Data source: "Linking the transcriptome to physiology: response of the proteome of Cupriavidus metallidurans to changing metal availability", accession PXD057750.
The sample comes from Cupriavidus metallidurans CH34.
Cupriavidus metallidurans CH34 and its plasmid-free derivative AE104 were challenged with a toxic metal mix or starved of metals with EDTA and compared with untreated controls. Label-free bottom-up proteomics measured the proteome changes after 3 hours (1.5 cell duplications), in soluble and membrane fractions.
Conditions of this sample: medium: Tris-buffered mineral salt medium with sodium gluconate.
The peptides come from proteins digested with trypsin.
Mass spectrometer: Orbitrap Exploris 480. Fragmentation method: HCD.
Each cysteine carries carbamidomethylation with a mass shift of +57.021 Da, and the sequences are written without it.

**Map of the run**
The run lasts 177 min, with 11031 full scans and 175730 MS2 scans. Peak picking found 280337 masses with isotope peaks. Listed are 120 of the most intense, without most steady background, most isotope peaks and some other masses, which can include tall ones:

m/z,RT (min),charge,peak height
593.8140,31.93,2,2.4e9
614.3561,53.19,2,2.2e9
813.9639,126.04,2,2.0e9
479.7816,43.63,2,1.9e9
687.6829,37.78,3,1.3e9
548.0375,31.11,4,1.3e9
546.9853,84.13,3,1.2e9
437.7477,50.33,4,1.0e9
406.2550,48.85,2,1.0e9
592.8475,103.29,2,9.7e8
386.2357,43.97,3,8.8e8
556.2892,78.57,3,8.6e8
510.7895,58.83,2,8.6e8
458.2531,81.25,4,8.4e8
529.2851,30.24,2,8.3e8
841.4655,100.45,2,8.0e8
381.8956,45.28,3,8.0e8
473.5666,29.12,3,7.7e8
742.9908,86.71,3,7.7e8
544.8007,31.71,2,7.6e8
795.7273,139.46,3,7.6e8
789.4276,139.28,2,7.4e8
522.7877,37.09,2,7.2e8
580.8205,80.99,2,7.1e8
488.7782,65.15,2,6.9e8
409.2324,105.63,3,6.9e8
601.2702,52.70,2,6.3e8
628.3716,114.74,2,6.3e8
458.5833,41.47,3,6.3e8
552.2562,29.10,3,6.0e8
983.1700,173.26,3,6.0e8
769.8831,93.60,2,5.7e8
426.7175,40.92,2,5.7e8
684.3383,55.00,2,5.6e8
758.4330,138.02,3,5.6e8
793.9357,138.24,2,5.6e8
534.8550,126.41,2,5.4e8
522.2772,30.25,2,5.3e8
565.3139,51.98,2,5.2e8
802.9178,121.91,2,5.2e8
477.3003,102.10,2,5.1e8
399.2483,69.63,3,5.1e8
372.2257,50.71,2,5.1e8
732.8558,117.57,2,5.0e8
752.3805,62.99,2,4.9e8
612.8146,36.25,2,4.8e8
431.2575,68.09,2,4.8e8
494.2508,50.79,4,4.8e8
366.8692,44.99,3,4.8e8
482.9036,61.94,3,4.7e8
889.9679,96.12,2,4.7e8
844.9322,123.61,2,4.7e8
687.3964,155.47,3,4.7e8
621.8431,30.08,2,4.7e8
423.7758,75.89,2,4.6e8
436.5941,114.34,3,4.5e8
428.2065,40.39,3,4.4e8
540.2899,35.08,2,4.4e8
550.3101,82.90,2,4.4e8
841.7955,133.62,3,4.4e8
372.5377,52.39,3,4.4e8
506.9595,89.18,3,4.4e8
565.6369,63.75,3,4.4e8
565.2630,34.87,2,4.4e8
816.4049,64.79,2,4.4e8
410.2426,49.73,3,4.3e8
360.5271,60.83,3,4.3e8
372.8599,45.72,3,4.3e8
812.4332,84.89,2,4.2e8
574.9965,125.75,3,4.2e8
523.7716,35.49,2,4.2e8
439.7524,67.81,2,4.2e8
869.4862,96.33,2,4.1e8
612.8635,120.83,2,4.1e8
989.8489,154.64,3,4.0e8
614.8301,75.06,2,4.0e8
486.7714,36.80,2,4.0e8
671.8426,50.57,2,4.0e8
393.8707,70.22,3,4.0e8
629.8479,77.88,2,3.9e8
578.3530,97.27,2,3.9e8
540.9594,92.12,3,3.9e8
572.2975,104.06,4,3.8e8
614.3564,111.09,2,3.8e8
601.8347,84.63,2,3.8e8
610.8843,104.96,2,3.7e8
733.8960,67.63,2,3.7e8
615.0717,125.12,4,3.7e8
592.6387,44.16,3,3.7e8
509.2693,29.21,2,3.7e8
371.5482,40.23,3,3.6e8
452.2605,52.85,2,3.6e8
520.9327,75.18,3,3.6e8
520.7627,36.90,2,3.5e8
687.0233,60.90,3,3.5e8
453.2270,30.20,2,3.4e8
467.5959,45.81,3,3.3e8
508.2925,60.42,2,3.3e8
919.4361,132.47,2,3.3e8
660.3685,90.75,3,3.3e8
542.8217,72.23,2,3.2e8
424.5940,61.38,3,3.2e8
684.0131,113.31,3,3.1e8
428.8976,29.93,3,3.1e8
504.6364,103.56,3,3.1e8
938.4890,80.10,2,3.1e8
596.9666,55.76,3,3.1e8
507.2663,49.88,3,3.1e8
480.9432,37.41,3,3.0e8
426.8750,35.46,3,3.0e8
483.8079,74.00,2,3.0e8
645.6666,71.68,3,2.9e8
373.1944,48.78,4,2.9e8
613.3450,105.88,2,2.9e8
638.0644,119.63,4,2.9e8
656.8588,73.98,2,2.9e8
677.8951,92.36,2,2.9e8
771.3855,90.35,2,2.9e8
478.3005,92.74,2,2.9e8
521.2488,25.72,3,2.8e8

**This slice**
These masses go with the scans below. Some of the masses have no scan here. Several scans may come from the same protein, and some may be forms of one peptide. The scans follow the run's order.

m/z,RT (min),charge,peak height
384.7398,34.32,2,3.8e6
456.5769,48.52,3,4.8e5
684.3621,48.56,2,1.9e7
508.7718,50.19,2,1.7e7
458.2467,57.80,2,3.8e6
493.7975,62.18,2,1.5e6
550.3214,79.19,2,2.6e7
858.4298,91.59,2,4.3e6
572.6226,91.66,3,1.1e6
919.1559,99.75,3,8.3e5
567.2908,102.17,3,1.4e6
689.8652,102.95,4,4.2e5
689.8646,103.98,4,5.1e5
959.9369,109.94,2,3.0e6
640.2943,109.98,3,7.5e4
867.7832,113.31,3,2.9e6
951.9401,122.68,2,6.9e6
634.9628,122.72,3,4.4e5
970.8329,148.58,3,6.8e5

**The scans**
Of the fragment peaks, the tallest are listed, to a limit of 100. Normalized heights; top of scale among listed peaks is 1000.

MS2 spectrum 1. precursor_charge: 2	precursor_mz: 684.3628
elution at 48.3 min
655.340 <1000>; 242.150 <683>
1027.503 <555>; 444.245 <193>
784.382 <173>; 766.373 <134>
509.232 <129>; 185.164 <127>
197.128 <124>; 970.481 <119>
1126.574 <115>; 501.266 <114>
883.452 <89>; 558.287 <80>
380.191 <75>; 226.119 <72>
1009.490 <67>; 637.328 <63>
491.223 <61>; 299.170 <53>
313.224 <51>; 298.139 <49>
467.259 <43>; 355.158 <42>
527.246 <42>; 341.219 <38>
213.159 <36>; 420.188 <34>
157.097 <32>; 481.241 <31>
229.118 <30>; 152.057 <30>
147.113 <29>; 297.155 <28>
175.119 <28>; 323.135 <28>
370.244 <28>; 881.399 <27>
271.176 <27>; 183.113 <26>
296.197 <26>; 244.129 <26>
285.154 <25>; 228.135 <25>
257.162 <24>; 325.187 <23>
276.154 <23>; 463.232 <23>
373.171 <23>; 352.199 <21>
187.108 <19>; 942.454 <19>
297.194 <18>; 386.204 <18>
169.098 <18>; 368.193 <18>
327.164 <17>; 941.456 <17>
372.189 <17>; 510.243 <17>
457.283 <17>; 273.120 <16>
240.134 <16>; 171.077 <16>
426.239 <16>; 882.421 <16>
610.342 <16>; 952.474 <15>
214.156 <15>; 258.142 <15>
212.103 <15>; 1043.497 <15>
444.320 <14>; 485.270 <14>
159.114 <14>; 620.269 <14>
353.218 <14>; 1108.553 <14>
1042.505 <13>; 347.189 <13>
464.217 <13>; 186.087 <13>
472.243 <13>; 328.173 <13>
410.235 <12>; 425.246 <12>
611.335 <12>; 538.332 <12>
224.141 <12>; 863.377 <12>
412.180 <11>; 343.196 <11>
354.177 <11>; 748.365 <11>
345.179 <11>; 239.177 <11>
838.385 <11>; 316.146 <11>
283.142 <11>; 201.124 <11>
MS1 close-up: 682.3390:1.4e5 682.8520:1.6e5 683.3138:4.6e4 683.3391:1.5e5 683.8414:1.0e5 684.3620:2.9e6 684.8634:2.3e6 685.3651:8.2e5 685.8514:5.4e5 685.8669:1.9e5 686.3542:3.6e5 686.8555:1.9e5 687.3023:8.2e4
Marked peaks: y1+ +K = 147.113, y2+ +E = 276.154, y3+ +A = 347.189, y4+ +P = 444.245, y5+ +G = 501.266, y6+ +G = 558.287, y7+ +P = 655.340, y7++ = 328.173, y8+ +E = 784.382, y9+ +V = 883.452, y10+ +S = 970.481, y11+ +G = 1027.503, y12+ +V = 1126.574, b3+ +GAL = 242.150, b4+ +V = 341.219, b6+ +GS = 485.270, y2-H2O+ = 258.142, y4-H2O+ = 426.239, y7-H2O+ = 637.328, y8-H2O+ = 766.373, y10-H2O+ = 952.474, y11-H2O+ = 1009.490, y12-H2O+ = 1108.553, b3-H2O+ = 224.141, b6-H2O+ = 467.259, a3+ = 214.156, a4+ = 313.224, int(VG) = 157.097, int(SV-CO) = 159.114, int(PA) = 169.098, int(LV-CO) = 185.164, int(SV) = 187.108, int(VE-CO) = 201.124, int(PGG) = 212.103, int(LV) = 213.159, int(GPA) = 226.119, int(VE) = 229.118, int(VGS) = 244.129, int(GGPA) = 283.142, int(PAE) = 298.139, int(VGSV) = 343.196, int(GPAE) = 355.158, int(GSVE) = 373.171, int(PGGPA) = 380.191, int(PGGPAE) = 509.232
Best candidate: GALVGSVEPGGPAEK (prob. 99%)
From: Probable periplasmic serine endoprotease DegP-like (mucD, Q1LKM7)

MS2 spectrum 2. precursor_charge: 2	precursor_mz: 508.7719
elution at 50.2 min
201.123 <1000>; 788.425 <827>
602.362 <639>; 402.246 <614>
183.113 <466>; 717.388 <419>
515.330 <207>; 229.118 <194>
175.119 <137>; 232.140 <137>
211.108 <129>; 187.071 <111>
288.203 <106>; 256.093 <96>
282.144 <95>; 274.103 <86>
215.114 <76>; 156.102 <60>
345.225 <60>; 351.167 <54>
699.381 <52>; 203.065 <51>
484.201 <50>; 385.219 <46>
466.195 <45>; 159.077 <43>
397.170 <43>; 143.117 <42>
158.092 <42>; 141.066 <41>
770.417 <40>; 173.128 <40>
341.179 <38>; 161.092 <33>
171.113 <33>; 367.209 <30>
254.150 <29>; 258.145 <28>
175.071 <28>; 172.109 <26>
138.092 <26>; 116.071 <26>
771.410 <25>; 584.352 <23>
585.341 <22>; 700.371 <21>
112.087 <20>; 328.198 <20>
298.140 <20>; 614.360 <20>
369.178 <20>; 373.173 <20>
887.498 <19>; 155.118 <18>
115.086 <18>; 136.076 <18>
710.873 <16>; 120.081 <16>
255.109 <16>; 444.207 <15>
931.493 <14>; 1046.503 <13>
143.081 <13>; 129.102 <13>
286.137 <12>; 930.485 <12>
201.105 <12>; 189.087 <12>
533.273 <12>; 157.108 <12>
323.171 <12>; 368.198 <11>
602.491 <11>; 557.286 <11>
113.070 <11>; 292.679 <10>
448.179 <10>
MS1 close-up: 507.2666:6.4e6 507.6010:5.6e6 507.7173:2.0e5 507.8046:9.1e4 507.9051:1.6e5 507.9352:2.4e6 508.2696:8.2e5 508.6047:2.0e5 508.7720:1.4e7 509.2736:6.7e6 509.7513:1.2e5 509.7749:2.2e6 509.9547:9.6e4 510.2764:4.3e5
Marked peaks: y1+ +R = 175.119, y2+ +G = 232.140, y3+ +L = 345.225, y4+ +G = 402.246, y5+ +L = 515.330, y6+ +S = 602.362, y7+ +D = 717.388, y8+ +A = 788.425, y9+ +V = 887.498, b2+ +EV = 229.118, y1-H2O+ = 157.108, y1-NH3+ = 158.092, y2-NH3+ = 215.114, y3-NH3+ = 328.198, y4-NH3+ = 385.219, y6-H2O+ = 584.352, y6-NH3+ = 585.341, y6-H2O++ = 292.679, y7-H2O+ = 699.381, y8-H2O+ = 770.417, b2-H2O+ = 211.108, b3-H2O+ = 282.144, b4-H2O+ = 397.170, b5-H2O+ = 484.201, a2+ = 201.123, int(VA-CO) = 143.117, int(AD-CO) = 159.077, int(VA) = 171.113, int(DS-CO) = 175.071, int(AD) = 187.071, int(DS) = 203.065, int(ADS-H2O) = 256.093, int(SLG) = 258.145, int(ADS) = 274.103, int(VADS) = 373.173, imm. R-NH3 = 112.087
Best candidate: EVADSLGLGR (prob. 99%)
From: Probable periplasmic serine endoprotease DegP-like (mucD, Q1LKM7)

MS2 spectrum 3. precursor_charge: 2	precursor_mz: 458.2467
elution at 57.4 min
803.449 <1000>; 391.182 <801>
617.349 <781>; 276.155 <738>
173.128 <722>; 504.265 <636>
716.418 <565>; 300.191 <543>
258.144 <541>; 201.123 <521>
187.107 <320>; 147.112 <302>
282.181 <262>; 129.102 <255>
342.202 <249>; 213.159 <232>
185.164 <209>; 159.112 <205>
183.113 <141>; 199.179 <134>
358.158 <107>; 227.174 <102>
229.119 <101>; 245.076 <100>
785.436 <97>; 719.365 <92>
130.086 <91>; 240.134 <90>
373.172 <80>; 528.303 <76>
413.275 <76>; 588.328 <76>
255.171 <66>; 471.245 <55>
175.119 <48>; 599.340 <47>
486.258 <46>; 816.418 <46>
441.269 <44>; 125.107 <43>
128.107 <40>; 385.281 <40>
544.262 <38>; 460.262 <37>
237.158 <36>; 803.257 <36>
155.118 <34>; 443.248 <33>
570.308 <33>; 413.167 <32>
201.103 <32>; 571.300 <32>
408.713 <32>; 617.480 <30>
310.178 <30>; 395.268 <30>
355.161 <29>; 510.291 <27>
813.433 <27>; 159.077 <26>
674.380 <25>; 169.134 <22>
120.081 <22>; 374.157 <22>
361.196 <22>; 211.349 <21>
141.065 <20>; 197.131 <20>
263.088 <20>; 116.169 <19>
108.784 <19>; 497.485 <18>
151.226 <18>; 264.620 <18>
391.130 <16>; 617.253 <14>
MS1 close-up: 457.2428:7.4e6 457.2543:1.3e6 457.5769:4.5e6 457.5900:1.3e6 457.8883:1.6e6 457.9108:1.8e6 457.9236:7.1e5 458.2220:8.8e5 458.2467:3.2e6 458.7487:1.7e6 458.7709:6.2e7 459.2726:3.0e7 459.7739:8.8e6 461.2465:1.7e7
Marked peaks: y1+ +R = 175.119, y2+ +W = 361.196, y3+ +V = 460.262, y4+ +Q = 588.328, y5+ +M = 719.365, y6+ +P = 816.418, y6++ = 408.713, b2+ +VP = 197.131, y3-NH3+ = 443.248, y4-NH3+ = 571.300, a2+ = 169.134
Best candidate: VPMQVWR (prob. 90%)
From: Probable periplasmic serine endoprotease DegP-like (mucD, Q1LKM7)
Looks chimeric with: ISVLIDEK [z=2] - y1+ = 147.112, b2+ = 201.123, y2+ = 276.155, b3+ = 300.191, y3+ = 391.182, b4+ = 413.275, y4+ = 504.265, y5+ = 617.349, y6+ = 716.418, y7+ = 803.449

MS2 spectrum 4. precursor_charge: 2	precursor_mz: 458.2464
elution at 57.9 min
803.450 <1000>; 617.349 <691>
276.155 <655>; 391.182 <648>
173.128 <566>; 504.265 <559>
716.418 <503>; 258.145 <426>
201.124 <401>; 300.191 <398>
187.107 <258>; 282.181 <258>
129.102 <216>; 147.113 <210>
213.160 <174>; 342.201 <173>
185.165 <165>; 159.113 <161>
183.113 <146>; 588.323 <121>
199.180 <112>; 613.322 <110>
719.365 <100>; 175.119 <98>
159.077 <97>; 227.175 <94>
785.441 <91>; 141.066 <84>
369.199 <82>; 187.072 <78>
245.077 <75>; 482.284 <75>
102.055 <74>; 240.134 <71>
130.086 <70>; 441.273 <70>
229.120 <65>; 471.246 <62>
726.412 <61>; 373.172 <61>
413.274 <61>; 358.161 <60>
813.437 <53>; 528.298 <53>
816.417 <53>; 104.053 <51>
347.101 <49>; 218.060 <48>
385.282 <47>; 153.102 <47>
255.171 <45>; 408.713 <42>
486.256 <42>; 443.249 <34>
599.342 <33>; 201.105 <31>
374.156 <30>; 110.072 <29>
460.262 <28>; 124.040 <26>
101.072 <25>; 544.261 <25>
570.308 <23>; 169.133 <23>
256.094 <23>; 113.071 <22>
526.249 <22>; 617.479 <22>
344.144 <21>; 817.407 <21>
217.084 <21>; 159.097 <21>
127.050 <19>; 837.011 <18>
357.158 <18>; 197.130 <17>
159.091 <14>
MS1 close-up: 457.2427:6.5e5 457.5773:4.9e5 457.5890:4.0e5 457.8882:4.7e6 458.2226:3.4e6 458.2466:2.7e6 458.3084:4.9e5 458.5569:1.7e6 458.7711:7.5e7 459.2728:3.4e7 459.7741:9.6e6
The same precursor as scan 3 and at about the same time. Shared peaks include scan 3's b2+, y1+, y3+, y4+, y5+, y6+ and y6++.
Marked peaks: y1+ +R = 175.119, y3+ +VW = 460.262, y4+ +Q = 588.323, y5+ +M = 719.365, y6+ +P = 816.417, y6++ = 408.713, b2+ +VP = 197.130, a2+ = 169.133, imm. Q = 101.072, imm. M = 104.053, imm. W = 159.091
Best candidate: VPMQVWR (prob. 90%)
From: Probable periplasmic serine endoprotease DegP-like (mucD, Q1LKM7)
Looks chimeric with: ISVLIDEK [z=2] - y1+ = 147.113, b2+ = 201.124, y2+ = 276.155, b3+ = 300.191, y3+ = 391.182, b4+ = 413.274, y4+ = 504.265, y5+ = 617.349, y6+ = 716.418, y7+ = 803.450

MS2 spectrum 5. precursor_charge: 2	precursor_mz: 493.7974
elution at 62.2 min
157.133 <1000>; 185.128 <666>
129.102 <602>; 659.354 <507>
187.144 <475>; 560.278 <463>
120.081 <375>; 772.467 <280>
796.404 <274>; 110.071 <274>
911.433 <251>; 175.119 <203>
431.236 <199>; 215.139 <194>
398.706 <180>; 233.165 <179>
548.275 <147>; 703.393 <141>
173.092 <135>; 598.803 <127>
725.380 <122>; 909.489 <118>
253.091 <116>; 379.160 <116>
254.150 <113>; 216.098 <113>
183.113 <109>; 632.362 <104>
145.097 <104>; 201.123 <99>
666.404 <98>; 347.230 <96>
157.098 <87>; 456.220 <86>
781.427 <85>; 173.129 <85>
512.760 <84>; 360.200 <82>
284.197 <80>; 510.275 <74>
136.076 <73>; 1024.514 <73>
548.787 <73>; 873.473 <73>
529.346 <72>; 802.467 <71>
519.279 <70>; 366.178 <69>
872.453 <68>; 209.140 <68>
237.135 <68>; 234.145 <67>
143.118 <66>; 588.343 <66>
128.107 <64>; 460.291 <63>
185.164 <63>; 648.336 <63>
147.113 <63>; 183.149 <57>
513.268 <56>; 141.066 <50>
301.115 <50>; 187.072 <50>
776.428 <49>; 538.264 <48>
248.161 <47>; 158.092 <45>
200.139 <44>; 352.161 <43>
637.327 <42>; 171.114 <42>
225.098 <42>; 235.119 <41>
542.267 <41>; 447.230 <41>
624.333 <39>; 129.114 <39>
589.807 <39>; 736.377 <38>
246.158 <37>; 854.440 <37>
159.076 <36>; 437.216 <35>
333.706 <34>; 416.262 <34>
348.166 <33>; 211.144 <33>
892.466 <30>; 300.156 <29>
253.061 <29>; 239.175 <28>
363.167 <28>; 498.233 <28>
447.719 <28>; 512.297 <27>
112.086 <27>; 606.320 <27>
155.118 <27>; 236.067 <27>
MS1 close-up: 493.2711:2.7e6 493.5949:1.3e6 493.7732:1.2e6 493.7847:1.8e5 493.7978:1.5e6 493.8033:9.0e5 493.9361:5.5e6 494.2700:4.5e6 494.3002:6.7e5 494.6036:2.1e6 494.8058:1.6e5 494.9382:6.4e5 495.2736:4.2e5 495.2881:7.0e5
Marked peaks: y1+ +K = 147.113, y2+ +T = 248.161, y3+ +V = 347.230, y5+ +GD = 519.279, y6+ +I = 632.362, y7+ +A = 703.393, y8+ +V = 802.467, b2+ +IA = 185.128, b3+ +V = 284.197, y1-H2O+ = 129.102, a2+ = 157.133
Best candidate: IAVAIGDVTK (prob. 99%)
From: Probable periplasmic serine endoprotease DegP-like (mucD, Q1LKM7)
Looks chimeric with: ALVTALDHVEAGGAR [z=3] - y1+ = 175.119, y2+ = 246.158, y4+ = 360.200, y5+ = 431.236, y6+ = 560.278, y8+ = 796.404, y9+ = 911.433, y10+ = 1024.514

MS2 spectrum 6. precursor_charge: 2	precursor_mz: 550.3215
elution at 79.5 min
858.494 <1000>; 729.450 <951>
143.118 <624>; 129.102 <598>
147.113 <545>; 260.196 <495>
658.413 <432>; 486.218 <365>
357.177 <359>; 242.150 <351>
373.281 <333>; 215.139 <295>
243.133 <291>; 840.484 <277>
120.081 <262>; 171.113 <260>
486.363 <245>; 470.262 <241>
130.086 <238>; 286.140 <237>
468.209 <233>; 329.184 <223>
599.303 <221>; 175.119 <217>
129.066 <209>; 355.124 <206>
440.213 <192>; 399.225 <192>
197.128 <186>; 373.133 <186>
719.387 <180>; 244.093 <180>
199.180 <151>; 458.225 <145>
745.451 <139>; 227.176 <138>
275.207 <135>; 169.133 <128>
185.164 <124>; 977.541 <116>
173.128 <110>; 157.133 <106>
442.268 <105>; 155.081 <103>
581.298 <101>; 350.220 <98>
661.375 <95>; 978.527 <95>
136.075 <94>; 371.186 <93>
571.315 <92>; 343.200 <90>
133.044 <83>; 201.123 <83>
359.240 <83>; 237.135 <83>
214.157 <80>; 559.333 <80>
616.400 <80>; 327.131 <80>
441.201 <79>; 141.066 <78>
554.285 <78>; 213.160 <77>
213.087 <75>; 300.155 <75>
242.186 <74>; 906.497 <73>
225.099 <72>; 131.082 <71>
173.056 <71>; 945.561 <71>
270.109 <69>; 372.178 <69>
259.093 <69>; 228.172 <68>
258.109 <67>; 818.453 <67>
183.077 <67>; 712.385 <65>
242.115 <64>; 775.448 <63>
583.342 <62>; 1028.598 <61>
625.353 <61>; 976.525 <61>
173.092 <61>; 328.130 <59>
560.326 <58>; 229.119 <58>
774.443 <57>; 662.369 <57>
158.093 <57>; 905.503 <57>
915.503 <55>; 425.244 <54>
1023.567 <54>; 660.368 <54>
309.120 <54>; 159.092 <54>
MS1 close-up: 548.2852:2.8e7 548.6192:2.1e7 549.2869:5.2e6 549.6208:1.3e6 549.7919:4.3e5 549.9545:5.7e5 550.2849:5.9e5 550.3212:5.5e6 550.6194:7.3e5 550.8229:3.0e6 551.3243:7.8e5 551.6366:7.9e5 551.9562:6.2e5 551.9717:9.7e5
Marked peaks: y1+ +K = 147.113, y2+ +L = 260.196, y3+ +I = 373.281, y4+ +I = 486.363, y6+ +GD = 658.413, y7+ +A = 729.450, y8+ +E = 858.494, y10+ +GI = 1028.598, b2+ +AG = 129.066, b3+ +I = 242.150, y1-H2O+ = 129.102, y1-NH3+ = 130.086, y2-H2O+ = 242.186, y8-H2O+ = 840.484, a3+ = 214.157, int(AGD) = 244.093, int(EAG) = 258.109, int(GDI) = 286.140, int(GIE) = 300.155, int(AGDI) = 357.177, int(EAGD) = 373.133, int(GDII) = 399.225
Best candidate: AGIEAGDIILK (prob. 99%)
From: Probable periplasmic serine endoprotease DegP-like (mucD, Q1LKM7)

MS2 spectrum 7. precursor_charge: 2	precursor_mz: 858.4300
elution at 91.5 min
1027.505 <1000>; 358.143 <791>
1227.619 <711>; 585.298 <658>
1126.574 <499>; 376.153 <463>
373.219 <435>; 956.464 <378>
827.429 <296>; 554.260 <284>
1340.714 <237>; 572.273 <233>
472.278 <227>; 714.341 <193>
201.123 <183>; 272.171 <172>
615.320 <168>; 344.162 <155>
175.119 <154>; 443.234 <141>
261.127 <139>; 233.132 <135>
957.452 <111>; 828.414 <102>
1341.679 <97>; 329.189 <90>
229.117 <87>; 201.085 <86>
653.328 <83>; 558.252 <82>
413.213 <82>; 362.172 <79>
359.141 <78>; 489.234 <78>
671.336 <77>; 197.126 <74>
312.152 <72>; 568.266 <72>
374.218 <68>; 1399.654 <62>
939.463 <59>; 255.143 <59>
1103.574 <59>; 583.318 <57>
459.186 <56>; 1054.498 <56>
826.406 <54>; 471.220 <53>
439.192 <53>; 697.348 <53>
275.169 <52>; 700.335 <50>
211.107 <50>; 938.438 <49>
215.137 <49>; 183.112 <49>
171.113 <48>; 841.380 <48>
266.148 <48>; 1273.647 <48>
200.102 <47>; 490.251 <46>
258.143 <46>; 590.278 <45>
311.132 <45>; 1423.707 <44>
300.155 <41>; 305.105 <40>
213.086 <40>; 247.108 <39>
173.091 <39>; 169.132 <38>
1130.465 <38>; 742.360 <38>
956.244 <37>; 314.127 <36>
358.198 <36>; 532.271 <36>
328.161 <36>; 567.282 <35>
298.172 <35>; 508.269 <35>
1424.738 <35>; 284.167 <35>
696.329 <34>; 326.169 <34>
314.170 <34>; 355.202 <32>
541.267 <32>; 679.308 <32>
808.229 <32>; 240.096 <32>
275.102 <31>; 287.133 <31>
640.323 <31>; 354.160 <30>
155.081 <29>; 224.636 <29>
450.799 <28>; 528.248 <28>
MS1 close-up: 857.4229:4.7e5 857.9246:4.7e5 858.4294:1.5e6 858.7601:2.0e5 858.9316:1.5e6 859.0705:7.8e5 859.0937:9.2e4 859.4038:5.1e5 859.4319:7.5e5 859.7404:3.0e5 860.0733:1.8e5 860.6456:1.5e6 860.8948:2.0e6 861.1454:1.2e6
Marked peaks: y1+ +R = 175.119, y2+ +P = 272.171, y3+ +T = 373.219, y5+ +PD = 585.298, y6+ +E = 714.341, y7+ +L = 827.429, y8+ +E = 956.464, y9+ +A = 1027.505, y10+ +V = 1126.574, y11+ +T = 1227.619, y12+ +I = 1340.714, b2+ +EV = 229.117, b3+ +M[Oxidation] = 376.153, b4+ +I = 489.234, y2-NH3+ = 255.143, y5-H2O+ = 567.282, y6-H2O+ = 696.329, b2-H2O+ = 211.107, b3-H2O+ = 358.143, b5-H2O+ = 572.273, b6-H2O+ = 671.336, a2+ = 201.123, int(VA) = 171.113, int(AE-CO) = 173.091, int(IT-H2O) = 197.126, int(AE) = 201.085, int(PD) = 213.086, int(IT) = 215.137, int(M[Oxidation]I-CO) = 233.132, int(M[Oxidation]I) = 261.127, int(VAE) = 300.155, int(AEL) = 314.170, int(M[Oxidation]IT-H2O) = 344.162, int(M[Oxidation]IT) = 362.172
Best candidate: EVM[Oxidation]ITVAELEPDTPR (prob. 99%)
From: Probable periplasmic serine endoprotease DegP-like (mucD, Q1LKM7)

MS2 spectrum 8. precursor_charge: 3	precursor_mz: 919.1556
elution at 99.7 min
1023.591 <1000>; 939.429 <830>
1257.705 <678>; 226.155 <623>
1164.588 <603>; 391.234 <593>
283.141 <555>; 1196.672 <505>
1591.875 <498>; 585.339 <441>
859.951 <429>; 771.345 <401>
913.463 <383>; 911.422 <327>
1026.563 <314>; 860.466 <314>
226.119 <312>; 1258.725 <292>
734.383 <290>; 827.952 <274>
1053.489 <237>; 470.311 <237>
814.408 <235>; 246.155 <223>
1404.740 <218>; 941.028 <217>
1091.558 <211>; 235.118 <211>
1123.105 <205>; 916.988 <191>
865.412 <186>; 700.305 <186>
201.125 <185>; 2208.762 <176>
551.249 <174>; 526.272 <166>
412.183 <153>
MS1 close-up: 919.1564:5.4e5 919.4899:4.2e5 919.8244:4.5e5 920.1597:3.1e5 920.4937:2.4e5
Marked peaks: y2+ +AR = 246.155, y5+ +IPE = 585.339, y7+ +ND = 814.408, y8+ +V = 913.463, y9+ +I = 1026.563, y11+ +GL = 1196.672, y15+ = 1591.875, b7+ = 700.305, b8+ +A = 771.345, b10+ +PA = 939.429, b12+ +PK = 1164.588, int(PNA) = 283.141
Best candidate: RGGGNEEAPAPKPNALGLIVNDIPEAR (prob. 90%)
From: Probable periplasmic serine endoprotease DegP-like (mucD, Q1LKM7)

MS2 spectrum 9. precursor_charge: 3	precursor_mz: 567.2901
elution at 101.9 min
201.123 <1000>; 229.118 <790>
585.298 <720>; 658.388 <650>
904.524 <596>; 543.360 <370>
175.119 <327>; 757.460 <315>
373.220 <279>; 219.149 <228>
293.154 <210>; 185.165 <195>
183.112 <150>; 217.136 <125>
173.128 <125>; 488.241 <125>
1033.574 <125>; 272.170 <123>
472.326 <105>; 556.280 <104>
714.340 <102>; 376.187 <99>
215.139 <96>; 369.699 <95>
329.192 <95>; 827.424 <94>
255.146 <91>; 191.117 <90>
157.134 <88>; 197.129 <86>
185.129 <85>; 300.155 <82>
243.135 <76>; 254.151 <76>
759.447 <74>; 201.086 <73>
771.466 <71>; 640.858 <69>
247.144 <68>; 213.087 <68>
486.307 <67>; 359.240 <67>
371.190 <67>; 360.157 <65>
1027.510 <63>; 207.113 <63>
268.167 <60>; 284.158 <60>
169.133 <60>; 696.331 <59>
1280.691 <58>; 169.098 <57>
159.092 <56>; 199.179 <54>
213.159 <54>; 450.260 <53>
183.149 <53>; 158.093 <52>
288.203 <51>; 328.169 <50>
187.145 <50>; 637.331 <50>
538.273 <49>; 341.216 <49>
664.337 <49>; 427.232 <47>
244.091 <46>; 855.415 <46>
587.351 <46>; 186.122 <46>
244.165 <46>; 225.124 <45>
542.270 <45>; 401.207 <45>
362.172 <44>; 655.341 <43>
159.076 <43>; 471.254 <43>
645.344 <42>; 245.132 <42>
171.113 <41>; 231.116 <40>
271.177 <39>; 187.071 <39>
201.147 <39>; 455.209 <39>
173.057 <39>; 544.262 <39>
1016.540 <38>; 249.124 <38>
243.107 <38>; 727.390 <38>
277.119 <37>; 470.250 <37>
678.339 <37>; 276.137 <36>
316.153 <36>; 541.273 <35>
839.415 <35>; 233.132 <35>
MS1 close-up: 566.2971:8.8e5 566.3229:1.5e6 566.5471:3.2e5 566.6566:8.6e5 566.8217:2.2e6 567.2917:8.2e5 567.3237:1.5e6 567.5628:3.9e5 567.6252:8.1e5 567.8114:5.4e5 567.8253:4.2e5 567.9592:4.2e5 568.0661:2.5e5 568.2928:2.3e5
Compared with scan 7, the neutral mass is about 16.00 Da lighter. Shared peaks include scan 7's b2+, y1+, y2+, y3+, y5+, y6+, y7+ and y9+. Moved by the same mass: that scan's b3+ to 360.157.
Marked peaks: y1+ +R = 175.119, y2+ +P = 272.170, y3+ +T = 373.220, y4+ +D = 488.241, y5+ +P = 585.298, y5++ = 293.154, y6+ +E = 714.340, y7+ +L = 827.424, y9+ +AE = 1027.510, b2+ +EV = 229.118, b3+ +M = 360.157, y1-NH3+ = 158.093, y2-NH3+ = 255.146, y6-H2O+ = 696.331, b5-H2O+ = 556.280, b6-H2O+ = 655.341, b8-H2O+ = 855.415, a2+ = 201.123, int(VAE) = 300.155
Best candidate: EVMITVAELEPDTPR (prob. 99%)
From: Probable periplasmic serine endoprotease DegP-like (mucD, Q1LKM7)
Looks chimeric with: VEFVDALAIR [z=2] - y2+ = 288.203, y3+ = 359.240, b3+ = 376.187, y4+ = 472.326, y5+ = 543.360, y6+ = 658.388, y7+ = 757.460, y8+ = 904.524

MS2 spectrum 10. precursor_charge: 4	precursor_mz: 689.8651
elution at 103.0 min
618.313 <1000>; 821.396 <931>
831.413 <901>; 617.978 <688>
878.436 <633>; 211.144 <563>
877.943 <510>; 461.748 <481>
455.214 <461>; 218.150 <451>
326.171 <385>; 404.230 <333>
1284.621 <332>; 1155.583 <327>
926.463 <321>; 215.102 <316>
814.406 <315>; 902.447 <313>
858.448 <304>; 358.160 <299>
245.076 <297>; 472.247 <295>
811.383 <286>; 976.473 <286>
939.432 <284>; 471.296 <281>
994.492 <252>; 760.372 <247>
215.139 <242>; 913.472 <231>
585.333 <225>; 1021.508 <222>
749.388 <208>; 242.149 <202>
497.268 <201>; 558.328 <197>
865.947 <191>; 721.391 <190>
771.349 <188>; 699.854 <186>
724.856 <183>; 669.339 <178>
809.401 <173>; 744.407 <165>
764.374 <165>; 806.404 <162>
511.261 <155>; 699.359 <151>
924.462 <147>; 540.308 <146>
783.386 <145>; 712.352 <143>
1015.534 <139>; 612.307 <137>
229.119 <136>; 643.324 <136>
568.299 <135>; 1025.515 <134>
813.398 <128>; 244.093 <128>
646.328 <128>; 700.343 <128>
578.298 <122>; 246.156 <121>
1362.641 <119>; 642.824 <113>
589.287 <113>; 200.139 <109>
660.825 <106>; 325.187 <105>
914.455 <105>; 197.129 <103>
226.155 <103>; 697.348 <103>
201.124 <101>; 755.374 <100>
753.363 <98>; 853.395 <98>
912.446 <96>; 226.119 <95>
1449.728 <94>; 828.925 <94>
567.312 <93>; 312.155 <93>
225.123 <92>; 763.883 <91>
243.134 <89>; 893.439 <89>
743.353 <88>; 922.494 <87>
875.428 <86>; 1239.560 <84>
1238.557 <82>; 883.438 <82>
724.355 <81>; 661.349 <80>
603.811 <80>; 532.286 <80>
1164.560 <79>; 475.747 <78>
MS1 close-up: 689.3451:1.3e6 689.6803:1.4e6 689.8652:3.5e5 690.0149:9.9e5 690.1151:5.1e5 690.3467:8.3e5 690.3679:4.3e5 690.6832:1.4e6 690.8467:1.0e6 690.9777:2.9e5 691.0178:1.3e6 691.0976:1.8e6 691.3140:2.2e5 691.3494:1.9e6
Compared with scan 8, the neutral mass is about 0.99 Da heavier. Recurring here: that scan's b8+, b10+, y2+, y5+, y7+ and y8+.
Marked peaks: y2+ +AR = 246.156, y4+ +PE = 472.247, y5+ +I = 585.333, y7+ +ND = 814.406, y8+ +V = 913.472, b8+ = 771.349, b10+ +PA = 939.432, b12+ +PK = 1164.560, b15++ +PN[Deamidated]A = 724.355, b17++ +LG = 809.401, b18++ +L = 865.947, b19++ +I = 922.494, y5-NH3+ = 568.299
Best candidate: RGGGNEEAPAPKPN[Deamidated]ALGLIVNDIPEAR (prob. 65%)
From: Probable periplasmic serine endoprotease DegP-like (mucD, Q1LKM7), if the peptide is right

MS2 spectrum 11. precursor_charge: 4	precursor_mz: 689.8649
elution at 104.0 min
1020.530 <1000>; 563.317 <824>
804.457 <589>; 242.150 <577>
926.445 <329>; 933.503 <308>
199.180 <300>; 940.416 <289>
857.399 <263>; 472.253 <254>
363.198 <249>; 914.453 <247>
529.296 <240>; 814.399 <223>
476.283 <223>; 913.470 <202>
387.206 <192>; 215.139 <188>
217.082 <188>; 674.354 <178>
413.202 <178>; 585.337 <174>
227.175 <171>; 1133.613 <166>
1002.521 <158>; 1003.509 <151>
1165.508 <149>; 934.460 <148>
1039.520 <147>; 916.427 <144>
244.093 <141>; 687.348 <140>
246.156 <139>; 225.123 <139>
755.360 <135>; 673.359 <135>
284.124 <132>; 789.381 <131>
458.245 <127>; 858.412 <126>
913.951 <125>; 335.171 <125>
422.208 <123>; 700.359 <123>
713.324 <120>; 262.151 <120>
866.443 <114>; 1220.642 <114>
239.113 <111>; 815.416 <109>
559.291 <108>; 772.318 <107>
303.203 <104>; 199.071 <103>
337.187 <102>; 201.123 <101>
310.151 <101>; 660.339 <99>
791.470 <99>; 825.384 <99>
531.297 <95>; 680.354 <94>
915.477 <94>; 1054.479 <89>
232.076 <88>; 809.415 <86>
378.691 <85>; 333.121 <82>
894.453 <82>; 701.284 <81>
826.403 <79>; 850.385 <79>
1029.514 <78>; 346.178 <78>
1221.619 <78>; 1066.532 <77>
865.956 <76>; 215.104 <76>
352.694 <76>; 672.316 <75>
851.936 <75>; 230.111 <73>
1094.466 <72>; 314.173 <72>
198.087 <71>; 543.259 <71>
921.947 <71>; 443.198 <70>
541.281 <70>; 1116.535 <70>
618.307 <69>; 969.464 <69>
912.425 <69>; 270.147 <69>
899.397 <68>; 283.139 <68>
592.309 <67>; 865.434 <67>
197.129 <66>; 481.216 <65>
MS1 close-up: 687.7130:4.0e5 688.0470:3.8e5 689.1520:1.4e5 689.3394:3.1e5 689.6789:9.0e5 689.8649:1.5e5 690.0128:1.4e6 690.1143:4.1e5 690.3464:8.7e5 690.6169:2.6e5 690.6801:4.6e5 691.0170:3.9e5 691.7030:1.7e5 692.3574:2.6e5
Against scan 8, this peptide measures about 0.99 Da heavier. The peaks in common include scan 8's y2+, y5+, y7+ and y8+. Moved by the same mass: scan 8's b7+ to 701.284, b8+ to 772.318, b10+ to 940.416.
Marked peaks: y2+ +AR = 246.156, y4+ +PE = 472.253, y5+ +I = 585.337, y6+ +D = 700.359, y7+ +N = 814.399, y8+ +V = 913.470, b5+ = 443.198, b7+ +EE = 701.284, b8+ +A = 772.318, b10+ +PA = 940.416, b17++ = 809.415, b18++ +L = 865.956, b21-NH3++ = 1020.530
Best candidate: RGGGN[Deamidated]EEAPAPKPNALGLIVNDIPEAR (prob. 80%)
From: Probable periplasmic serine endoprotease DegP-like (mucD, Q1LKM7), if the peptide is right

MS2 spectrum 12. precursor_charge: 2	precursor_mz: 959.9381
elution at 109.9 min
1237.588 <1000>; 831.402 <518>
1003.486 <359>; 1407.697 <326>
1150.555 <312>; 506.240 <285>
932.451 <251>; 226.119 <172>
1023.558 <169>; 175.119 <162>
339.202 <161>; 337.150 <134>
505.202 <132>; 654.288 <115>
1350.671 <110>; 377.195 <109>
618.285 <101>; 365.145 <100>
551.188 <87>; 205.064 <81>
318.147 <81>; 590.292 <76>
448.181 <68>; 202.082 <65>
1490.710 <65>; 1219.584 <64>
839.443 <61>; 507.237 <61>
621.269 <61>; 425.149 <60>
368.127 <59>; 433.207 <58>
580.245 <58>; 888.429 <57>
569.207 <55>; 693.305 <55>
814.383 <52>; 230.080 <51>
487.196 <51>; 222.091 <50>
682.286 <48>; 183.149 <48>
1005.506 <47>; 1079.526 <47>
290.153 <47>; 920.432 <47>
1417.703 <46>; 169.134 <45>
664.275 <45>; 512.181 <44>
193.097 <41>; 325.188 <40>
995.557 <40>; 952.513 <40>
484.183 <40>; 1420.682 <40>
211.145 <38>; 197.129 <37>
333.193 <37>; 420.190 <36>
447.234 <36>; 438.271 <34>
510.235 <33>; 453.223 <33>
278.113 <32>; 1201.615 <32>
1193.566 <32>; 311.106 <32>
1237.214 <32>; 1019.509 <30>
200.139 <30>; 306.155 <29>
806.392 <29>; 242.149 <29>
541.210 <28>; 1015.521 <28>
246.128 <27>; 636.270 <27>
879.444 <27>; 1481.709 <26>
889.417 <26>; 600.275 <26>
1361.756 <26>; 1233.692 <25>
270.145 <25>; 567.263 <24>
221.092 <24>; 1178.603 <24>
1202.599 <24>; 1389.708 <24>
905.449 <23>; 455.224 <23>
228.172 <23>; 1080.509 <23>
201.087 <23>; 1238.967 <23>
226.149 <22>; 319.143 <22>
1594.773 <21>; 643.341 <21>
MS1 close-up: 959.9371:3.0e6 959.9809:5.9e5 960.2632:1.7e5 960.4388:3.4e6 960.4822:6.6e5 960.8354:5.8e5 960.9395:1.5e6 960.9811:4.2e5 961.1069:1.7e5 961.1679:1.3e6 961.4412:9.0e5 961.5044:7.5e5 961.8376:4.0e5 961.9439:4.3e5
Marked peaks: y1+ +R = 175.119, y3+ +AM = 377.195, y4+ +E = 506.240, y5+ +D = 621.269, y7+ +PI = 831.402, y8+ +T = 932.451, y9+ +A = 1003.486, y10+ +F = 1150.555, y11+ +S = 1237.588, y12+ +I = 1350.671, y13+ +G = 1407.697, b3+ +SGG = 202.082, b4+ +Y = 365.145, b5+ +M[Oxidation] = 512.181, b6+ +G = 569.207, b7+ +I = 682.286, y7-NH3+ = 814.383, y10-NH3++ = 567.263, y11-H2O+ = 1219.584, b5-CH4SO+ = 448.181, b6-CH4SO+ = 505.202, b6-H2O+ = 551.188, b7-CH4SO+ = 618.285, b7-H2O+ = 664.275, a4+ = 337.150, a5+ = 484.183, a6+ = 541.210, a7+ = 654.288, int(PI-CO) = 183.149, int(GY-CO) = 193.097, int(EA) = 201.087, int(M[Oxidation]G) = 205.064, int(PI) = 211.145, int(GY) = 221.092, int(ATP) = 270.145, int(GGY) = 278.113, int(YM[Oxidation]) = 311.106, int(M[Oxidation]GI) = 318.147, int(GYM[Oxidation]) = 368.127, int(GGYM[Oxidation]) = 425.149
Best candidate: SGGYM[Oxidation]GISFATPIDEAMR (prob. 99%)
From: Probable periplasmic serine endoprotease DegP-like (mucD, Q1LKM7)
Looks chimeric with: LSAQRPADLAPLQVCIQVNISNEDTK [z=3] - y6+ = 693.305, y7+ = 806.392, y8+ = 920.432, b10+ = 1023.558, b12+ = 1233.692, b13+ = 1361.756, y12+ = 1420.682

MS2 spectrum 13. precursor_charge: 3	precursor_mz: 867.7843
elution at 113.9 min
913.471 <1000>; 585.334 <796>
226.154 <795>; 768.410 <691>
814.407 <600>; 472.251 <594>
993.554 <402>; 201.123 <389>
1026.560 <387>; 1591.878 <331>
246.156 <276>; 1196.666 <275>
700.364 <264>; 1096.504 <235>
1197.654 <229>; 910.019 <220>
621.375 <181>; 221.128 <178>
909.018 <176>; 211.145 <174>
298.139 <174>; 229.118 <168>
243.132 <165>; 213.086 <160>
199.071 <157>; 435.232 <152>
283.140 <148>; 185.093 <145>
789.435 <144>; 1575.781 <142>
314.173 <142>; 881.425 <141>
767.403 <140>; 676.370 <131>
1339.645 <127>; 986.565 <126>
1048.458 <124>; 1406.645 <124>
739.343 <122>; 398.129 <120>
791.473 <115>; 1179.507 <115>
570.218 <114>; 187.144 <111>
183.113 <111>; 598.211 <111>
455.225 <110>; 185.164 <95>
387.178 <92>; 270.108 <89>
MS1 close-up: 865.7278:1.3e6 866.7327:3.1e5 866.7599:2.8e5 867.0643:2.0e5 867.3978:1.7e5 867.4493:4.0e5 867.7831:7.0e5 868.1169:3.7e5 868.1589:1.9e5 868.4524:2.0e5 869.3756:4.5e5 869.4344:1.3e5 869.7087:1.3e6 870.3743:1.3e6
Marked peaks: y2+ +AR = 246.156, y4+ +PE = 472.251, y5+ +I = 585.334, y6+ +D = 700.364, y7+ +N = 814.407, y8+ +V = 913.471, y9+ +I = 1026.560, y11+ +GL = 1196.666, y15+ = 1591.878, y17++ +PK = 909.018, y4-NH3+ = 455.225, b5-H2O+ = 398.129, b7-H2O+ = 598.211, int(DI-CO) = 201.123, int(IP) = 211.145, int(PK) = 226.154, int(DI) = 229.118, int(PNA) = 283.140, int(EAP) = 298.139, int(PKPNAL) = 621.375
Best candidate: GGGN[Deamidated]EEAPAPKPNALGLIVNDIPEAR via the M+1 peak (prob. 75%); alternatively GGGNEEAPAPKPN[Deamidated]ALGLIVNDIPEAR via the M+1 peak (prob. 10%)
From: Probable periplasmic serine endoprotease DegP-like (mucD, Q1LKM7)

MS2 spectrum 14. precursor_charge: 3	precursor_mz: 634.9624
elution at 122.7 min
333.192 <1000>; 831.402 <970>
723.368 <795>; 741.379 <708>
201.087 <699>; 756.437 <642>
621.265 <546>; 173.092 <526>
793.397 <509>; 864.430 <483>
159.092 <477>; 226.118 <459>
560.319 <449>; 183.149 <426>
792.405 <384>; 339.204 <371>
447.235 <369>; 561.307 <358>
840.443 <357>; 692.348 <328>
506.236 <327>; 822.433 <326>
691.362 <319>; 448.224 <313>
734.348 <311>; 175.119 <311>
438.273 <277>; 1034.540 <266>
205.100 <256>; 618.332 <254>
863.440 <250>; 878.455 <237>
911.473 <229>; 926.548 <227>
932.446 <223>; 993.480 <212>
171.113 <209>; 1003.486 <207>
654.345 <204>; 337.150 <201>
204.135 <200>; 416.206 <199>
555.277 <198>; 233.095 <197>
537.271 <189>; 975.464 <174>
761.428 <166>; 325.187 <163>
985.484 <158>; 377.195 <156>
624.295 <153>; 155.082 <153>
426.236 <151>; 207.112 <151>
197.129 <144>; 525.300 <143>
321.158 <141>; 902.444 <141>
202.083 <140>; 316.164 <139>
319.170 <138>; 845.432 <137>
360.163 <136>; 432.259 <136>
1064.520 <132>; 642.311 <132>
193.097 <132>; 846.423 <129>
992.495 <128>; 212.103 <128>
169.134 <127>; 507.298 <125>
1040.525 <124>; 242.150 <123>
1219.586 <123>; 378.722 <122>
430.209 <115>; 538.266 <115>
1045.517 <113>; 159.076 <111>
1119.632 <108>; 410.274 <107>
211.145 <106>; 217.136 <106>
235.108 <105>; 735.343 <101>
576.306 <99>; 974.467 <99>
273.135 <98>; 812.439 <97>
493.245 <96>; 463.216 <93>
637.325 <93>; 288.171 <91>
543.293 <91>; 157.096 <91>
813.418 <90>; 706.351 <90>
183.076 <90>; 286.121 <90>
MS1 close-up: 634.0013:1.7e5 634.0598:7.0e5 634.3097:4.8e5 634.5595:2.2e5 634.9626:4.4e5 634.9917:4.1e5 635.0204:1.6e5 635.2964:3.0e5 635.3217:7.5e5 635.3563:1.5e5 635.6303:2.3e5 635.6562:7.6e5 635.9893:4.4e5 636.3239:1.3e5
Relative to scan 12, this peptide measures about 16.00 Da lighter. Shared peaks include scan 12's b3+, y1+, y3+, y4+, y5+, y7+, y8+ and y9+.
Marked peaks: y1+ +R = 175.119, y3+ +AM = 377.195, y4+ +E = 506.236, y5+ +D = 621.265, y6+ +I = 734.348, y7+ +P = 831.402, y7++ = 416.206, y8+ +T = 932.446, y9+ +A = 1003.486, b3+ +SGG = 202.083, y9-H2O+ = 985.484, y9-H2O++ = 493.245, y11-H2O+ = 1219.586
Best candidate: SGGYMGISFATPIDEAMR (prob. 99%)
From: Probable periplasmic serine endoprotease DegP-like (mucD, Q1LKM7)
Looks chimeric with: VPQLSESVAEATMLNWK [z=3] - b2+ = 197.129, b3+ = 325.187, y2+ = 333.192, b4+ = 438.273, y3+ = 447.235, b5+ = 525.300, y4+ = 560.319, b6+ = 654.345, y5+ = 691.362, b7+ = 741.379, y6+ = 792.405, b8+ = 840.443, y7+ = 863.440, b10+ = 1040.525

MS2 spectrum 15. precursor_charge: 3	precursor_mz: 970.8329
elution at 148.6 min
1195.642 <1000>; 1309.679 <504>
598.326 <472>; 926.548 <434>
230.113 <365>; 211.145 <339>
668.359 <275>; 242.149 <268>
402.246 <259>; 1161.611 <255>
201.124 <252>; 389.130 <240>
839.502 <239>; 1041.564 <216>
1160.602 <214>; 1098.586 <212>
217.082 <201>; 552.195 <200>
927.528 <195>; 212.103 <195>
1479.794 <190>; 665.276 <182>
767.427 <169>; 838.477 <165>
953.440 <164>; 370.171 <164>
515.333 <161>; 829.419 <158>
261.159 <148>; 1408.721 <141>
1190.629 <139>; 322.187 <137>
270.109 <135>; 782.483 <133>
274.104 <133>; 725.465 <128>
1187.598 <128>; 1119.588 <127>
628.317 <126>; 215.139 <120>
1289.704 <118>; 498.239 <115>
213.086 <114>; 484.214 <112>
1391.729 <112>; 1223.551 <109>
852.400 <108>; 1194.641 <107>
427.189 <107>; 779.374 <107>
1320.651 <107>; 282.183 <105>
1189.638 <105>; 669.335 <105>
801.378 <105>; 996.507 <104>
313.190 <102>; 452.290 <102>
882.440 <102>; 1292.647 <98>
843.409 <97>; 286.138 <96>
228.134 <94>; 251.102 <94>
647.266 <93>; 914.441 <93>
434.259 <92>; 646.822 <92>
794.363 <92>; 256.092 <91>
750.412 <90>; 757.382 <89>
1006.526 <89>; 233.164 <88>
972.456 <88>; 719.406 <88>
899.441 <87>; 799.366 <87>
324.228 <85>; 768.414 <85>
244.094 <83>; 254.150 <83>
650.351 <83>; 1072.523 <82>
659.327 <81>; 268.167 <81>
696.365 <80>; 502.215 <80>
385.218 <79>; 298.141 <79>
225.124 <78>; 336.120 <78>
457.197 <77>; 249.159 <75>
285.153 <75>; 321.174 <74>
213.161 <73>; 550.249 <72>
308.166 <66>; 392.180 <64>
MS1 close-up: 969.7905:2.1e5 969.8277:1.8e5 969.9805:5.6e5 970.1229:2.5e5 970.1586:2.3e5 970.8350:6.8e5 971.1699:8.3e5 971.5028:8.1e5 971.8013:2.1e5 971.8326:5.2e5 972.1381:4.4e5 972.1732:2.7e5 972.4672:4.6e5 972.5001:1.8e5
Marked peaks: y3+ +NLR = 402.246, y4+ +I = 515.333, y6+ +PL = 725.465, y7+ +G = 782.483, y8+ +G = 839.502, y9+ +S = 926.548, y10+ +N[Deamidated] = 1041.564, y11+ +G = 1098.586, y12+ +P = 1195.642, y12++ = 598.326, y13+ +N = 1309.679, y15+ +AV = 1479.794, b2+ +DT = 217.082, b3+ +G = 274.104, b4+ +D = 389.130, b5+ +Y = 552.195, b6+ +L = 665.276, y3-NH3+ = 385.218, y13-NH3+ = 1292.647, y13-NH3++ = 646.822, y14-NH3+ = 1391.729, y14-NH3++ = 696.365, b3-H2O+ = 256.092, b6-H2O+ = 647.266, int(GGP) = 212.103, int(GPL) = 268.167, int(PGN[Deamidated]) = 270.109, int(DVA) = 286.138, int(LPL) = 324.228, int(GDY) = 336.120, int(DYL) = 392.180, int(PLIQ) = 452.290, int(PLIQTD) = 668.359
Best candidate: DTGDYLPLIQTDVAVNPGN[Deamidated]SGGPLINLR (prob. 98%)
From: Probable periplasmic serine endoprotease DegP-like (mucD, Q1LKM7)

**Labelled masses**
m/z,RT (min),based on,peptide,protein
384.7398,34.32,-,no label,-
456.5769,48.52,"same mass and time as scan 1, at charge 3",GALVGSVEPGGPAEK,mucD
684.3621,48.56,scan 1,GALVGSVEPGGPAEK,mucD
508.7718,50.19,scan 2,EVADSLGLGR,mucD
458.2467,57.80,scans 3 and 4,VPMQVWR,mucD
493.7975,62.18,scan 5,IAVAIGDVTK,mucD
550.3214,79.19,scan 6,AGIEAGDIILK,mucD
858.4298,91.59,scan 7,EVM[Oxidation]ITVAELEPDTPR,mucD
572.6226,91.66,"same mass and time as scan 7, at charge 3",EVM[Oxidation]ITVAELEPDTPR,mucD
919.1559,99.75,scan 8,RGGGNEEAPAPKPNALGLIVNDIPEAR,mucD
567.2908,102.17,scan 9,EVMITVAELEPDTPR,mucD
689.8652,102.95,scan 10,RGGGNEEAPAPKPN[Deamidated]ALGLIVNDIPEAR (uncertain),"mucD, if the peptide is right"
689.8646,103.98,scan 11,RGGGN[Deamidated]EEAPAPKPNALGLIVNDIPEAR (uncertain),"mucD, if the peptide is right"
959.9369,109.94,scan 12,SGGYM[Oxidation]GISFATPIDEAMR,mucD
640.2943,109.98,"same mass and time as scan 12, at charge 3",SGGYM[Oxidation]GISFATPIDEAMR,mucD
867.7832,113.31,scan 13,GGGN[Deamidated]EEAPAPKPNALGLIVNDIPEAR via the M+1 peak (uncertain),mucD
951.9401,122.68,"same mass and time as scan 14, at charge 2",SGGYMGISFATPIDEAMR,mucD
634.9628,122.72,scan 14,SGGYMGISFATPIDEAMR,mucD
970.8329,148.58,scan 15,DTGDYLPLIQTDVAVNPGN[Deamidated]SGGPLINLR,mucD

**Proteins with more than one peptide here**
- Scans 1, 2, 3, 4, 5, 6, 7, 8, 9, 12, 13, 14 and 15: 10 peptides of Probable periplasmic serine endoprotease DegP-like (mucD, Q1LKM7). These scans cover residues 216-243, 257-274, 290-309, 312-337, 362-368, 374-388 and 397-423 of its 501 residues. Scans 10 and 11 may belong here too.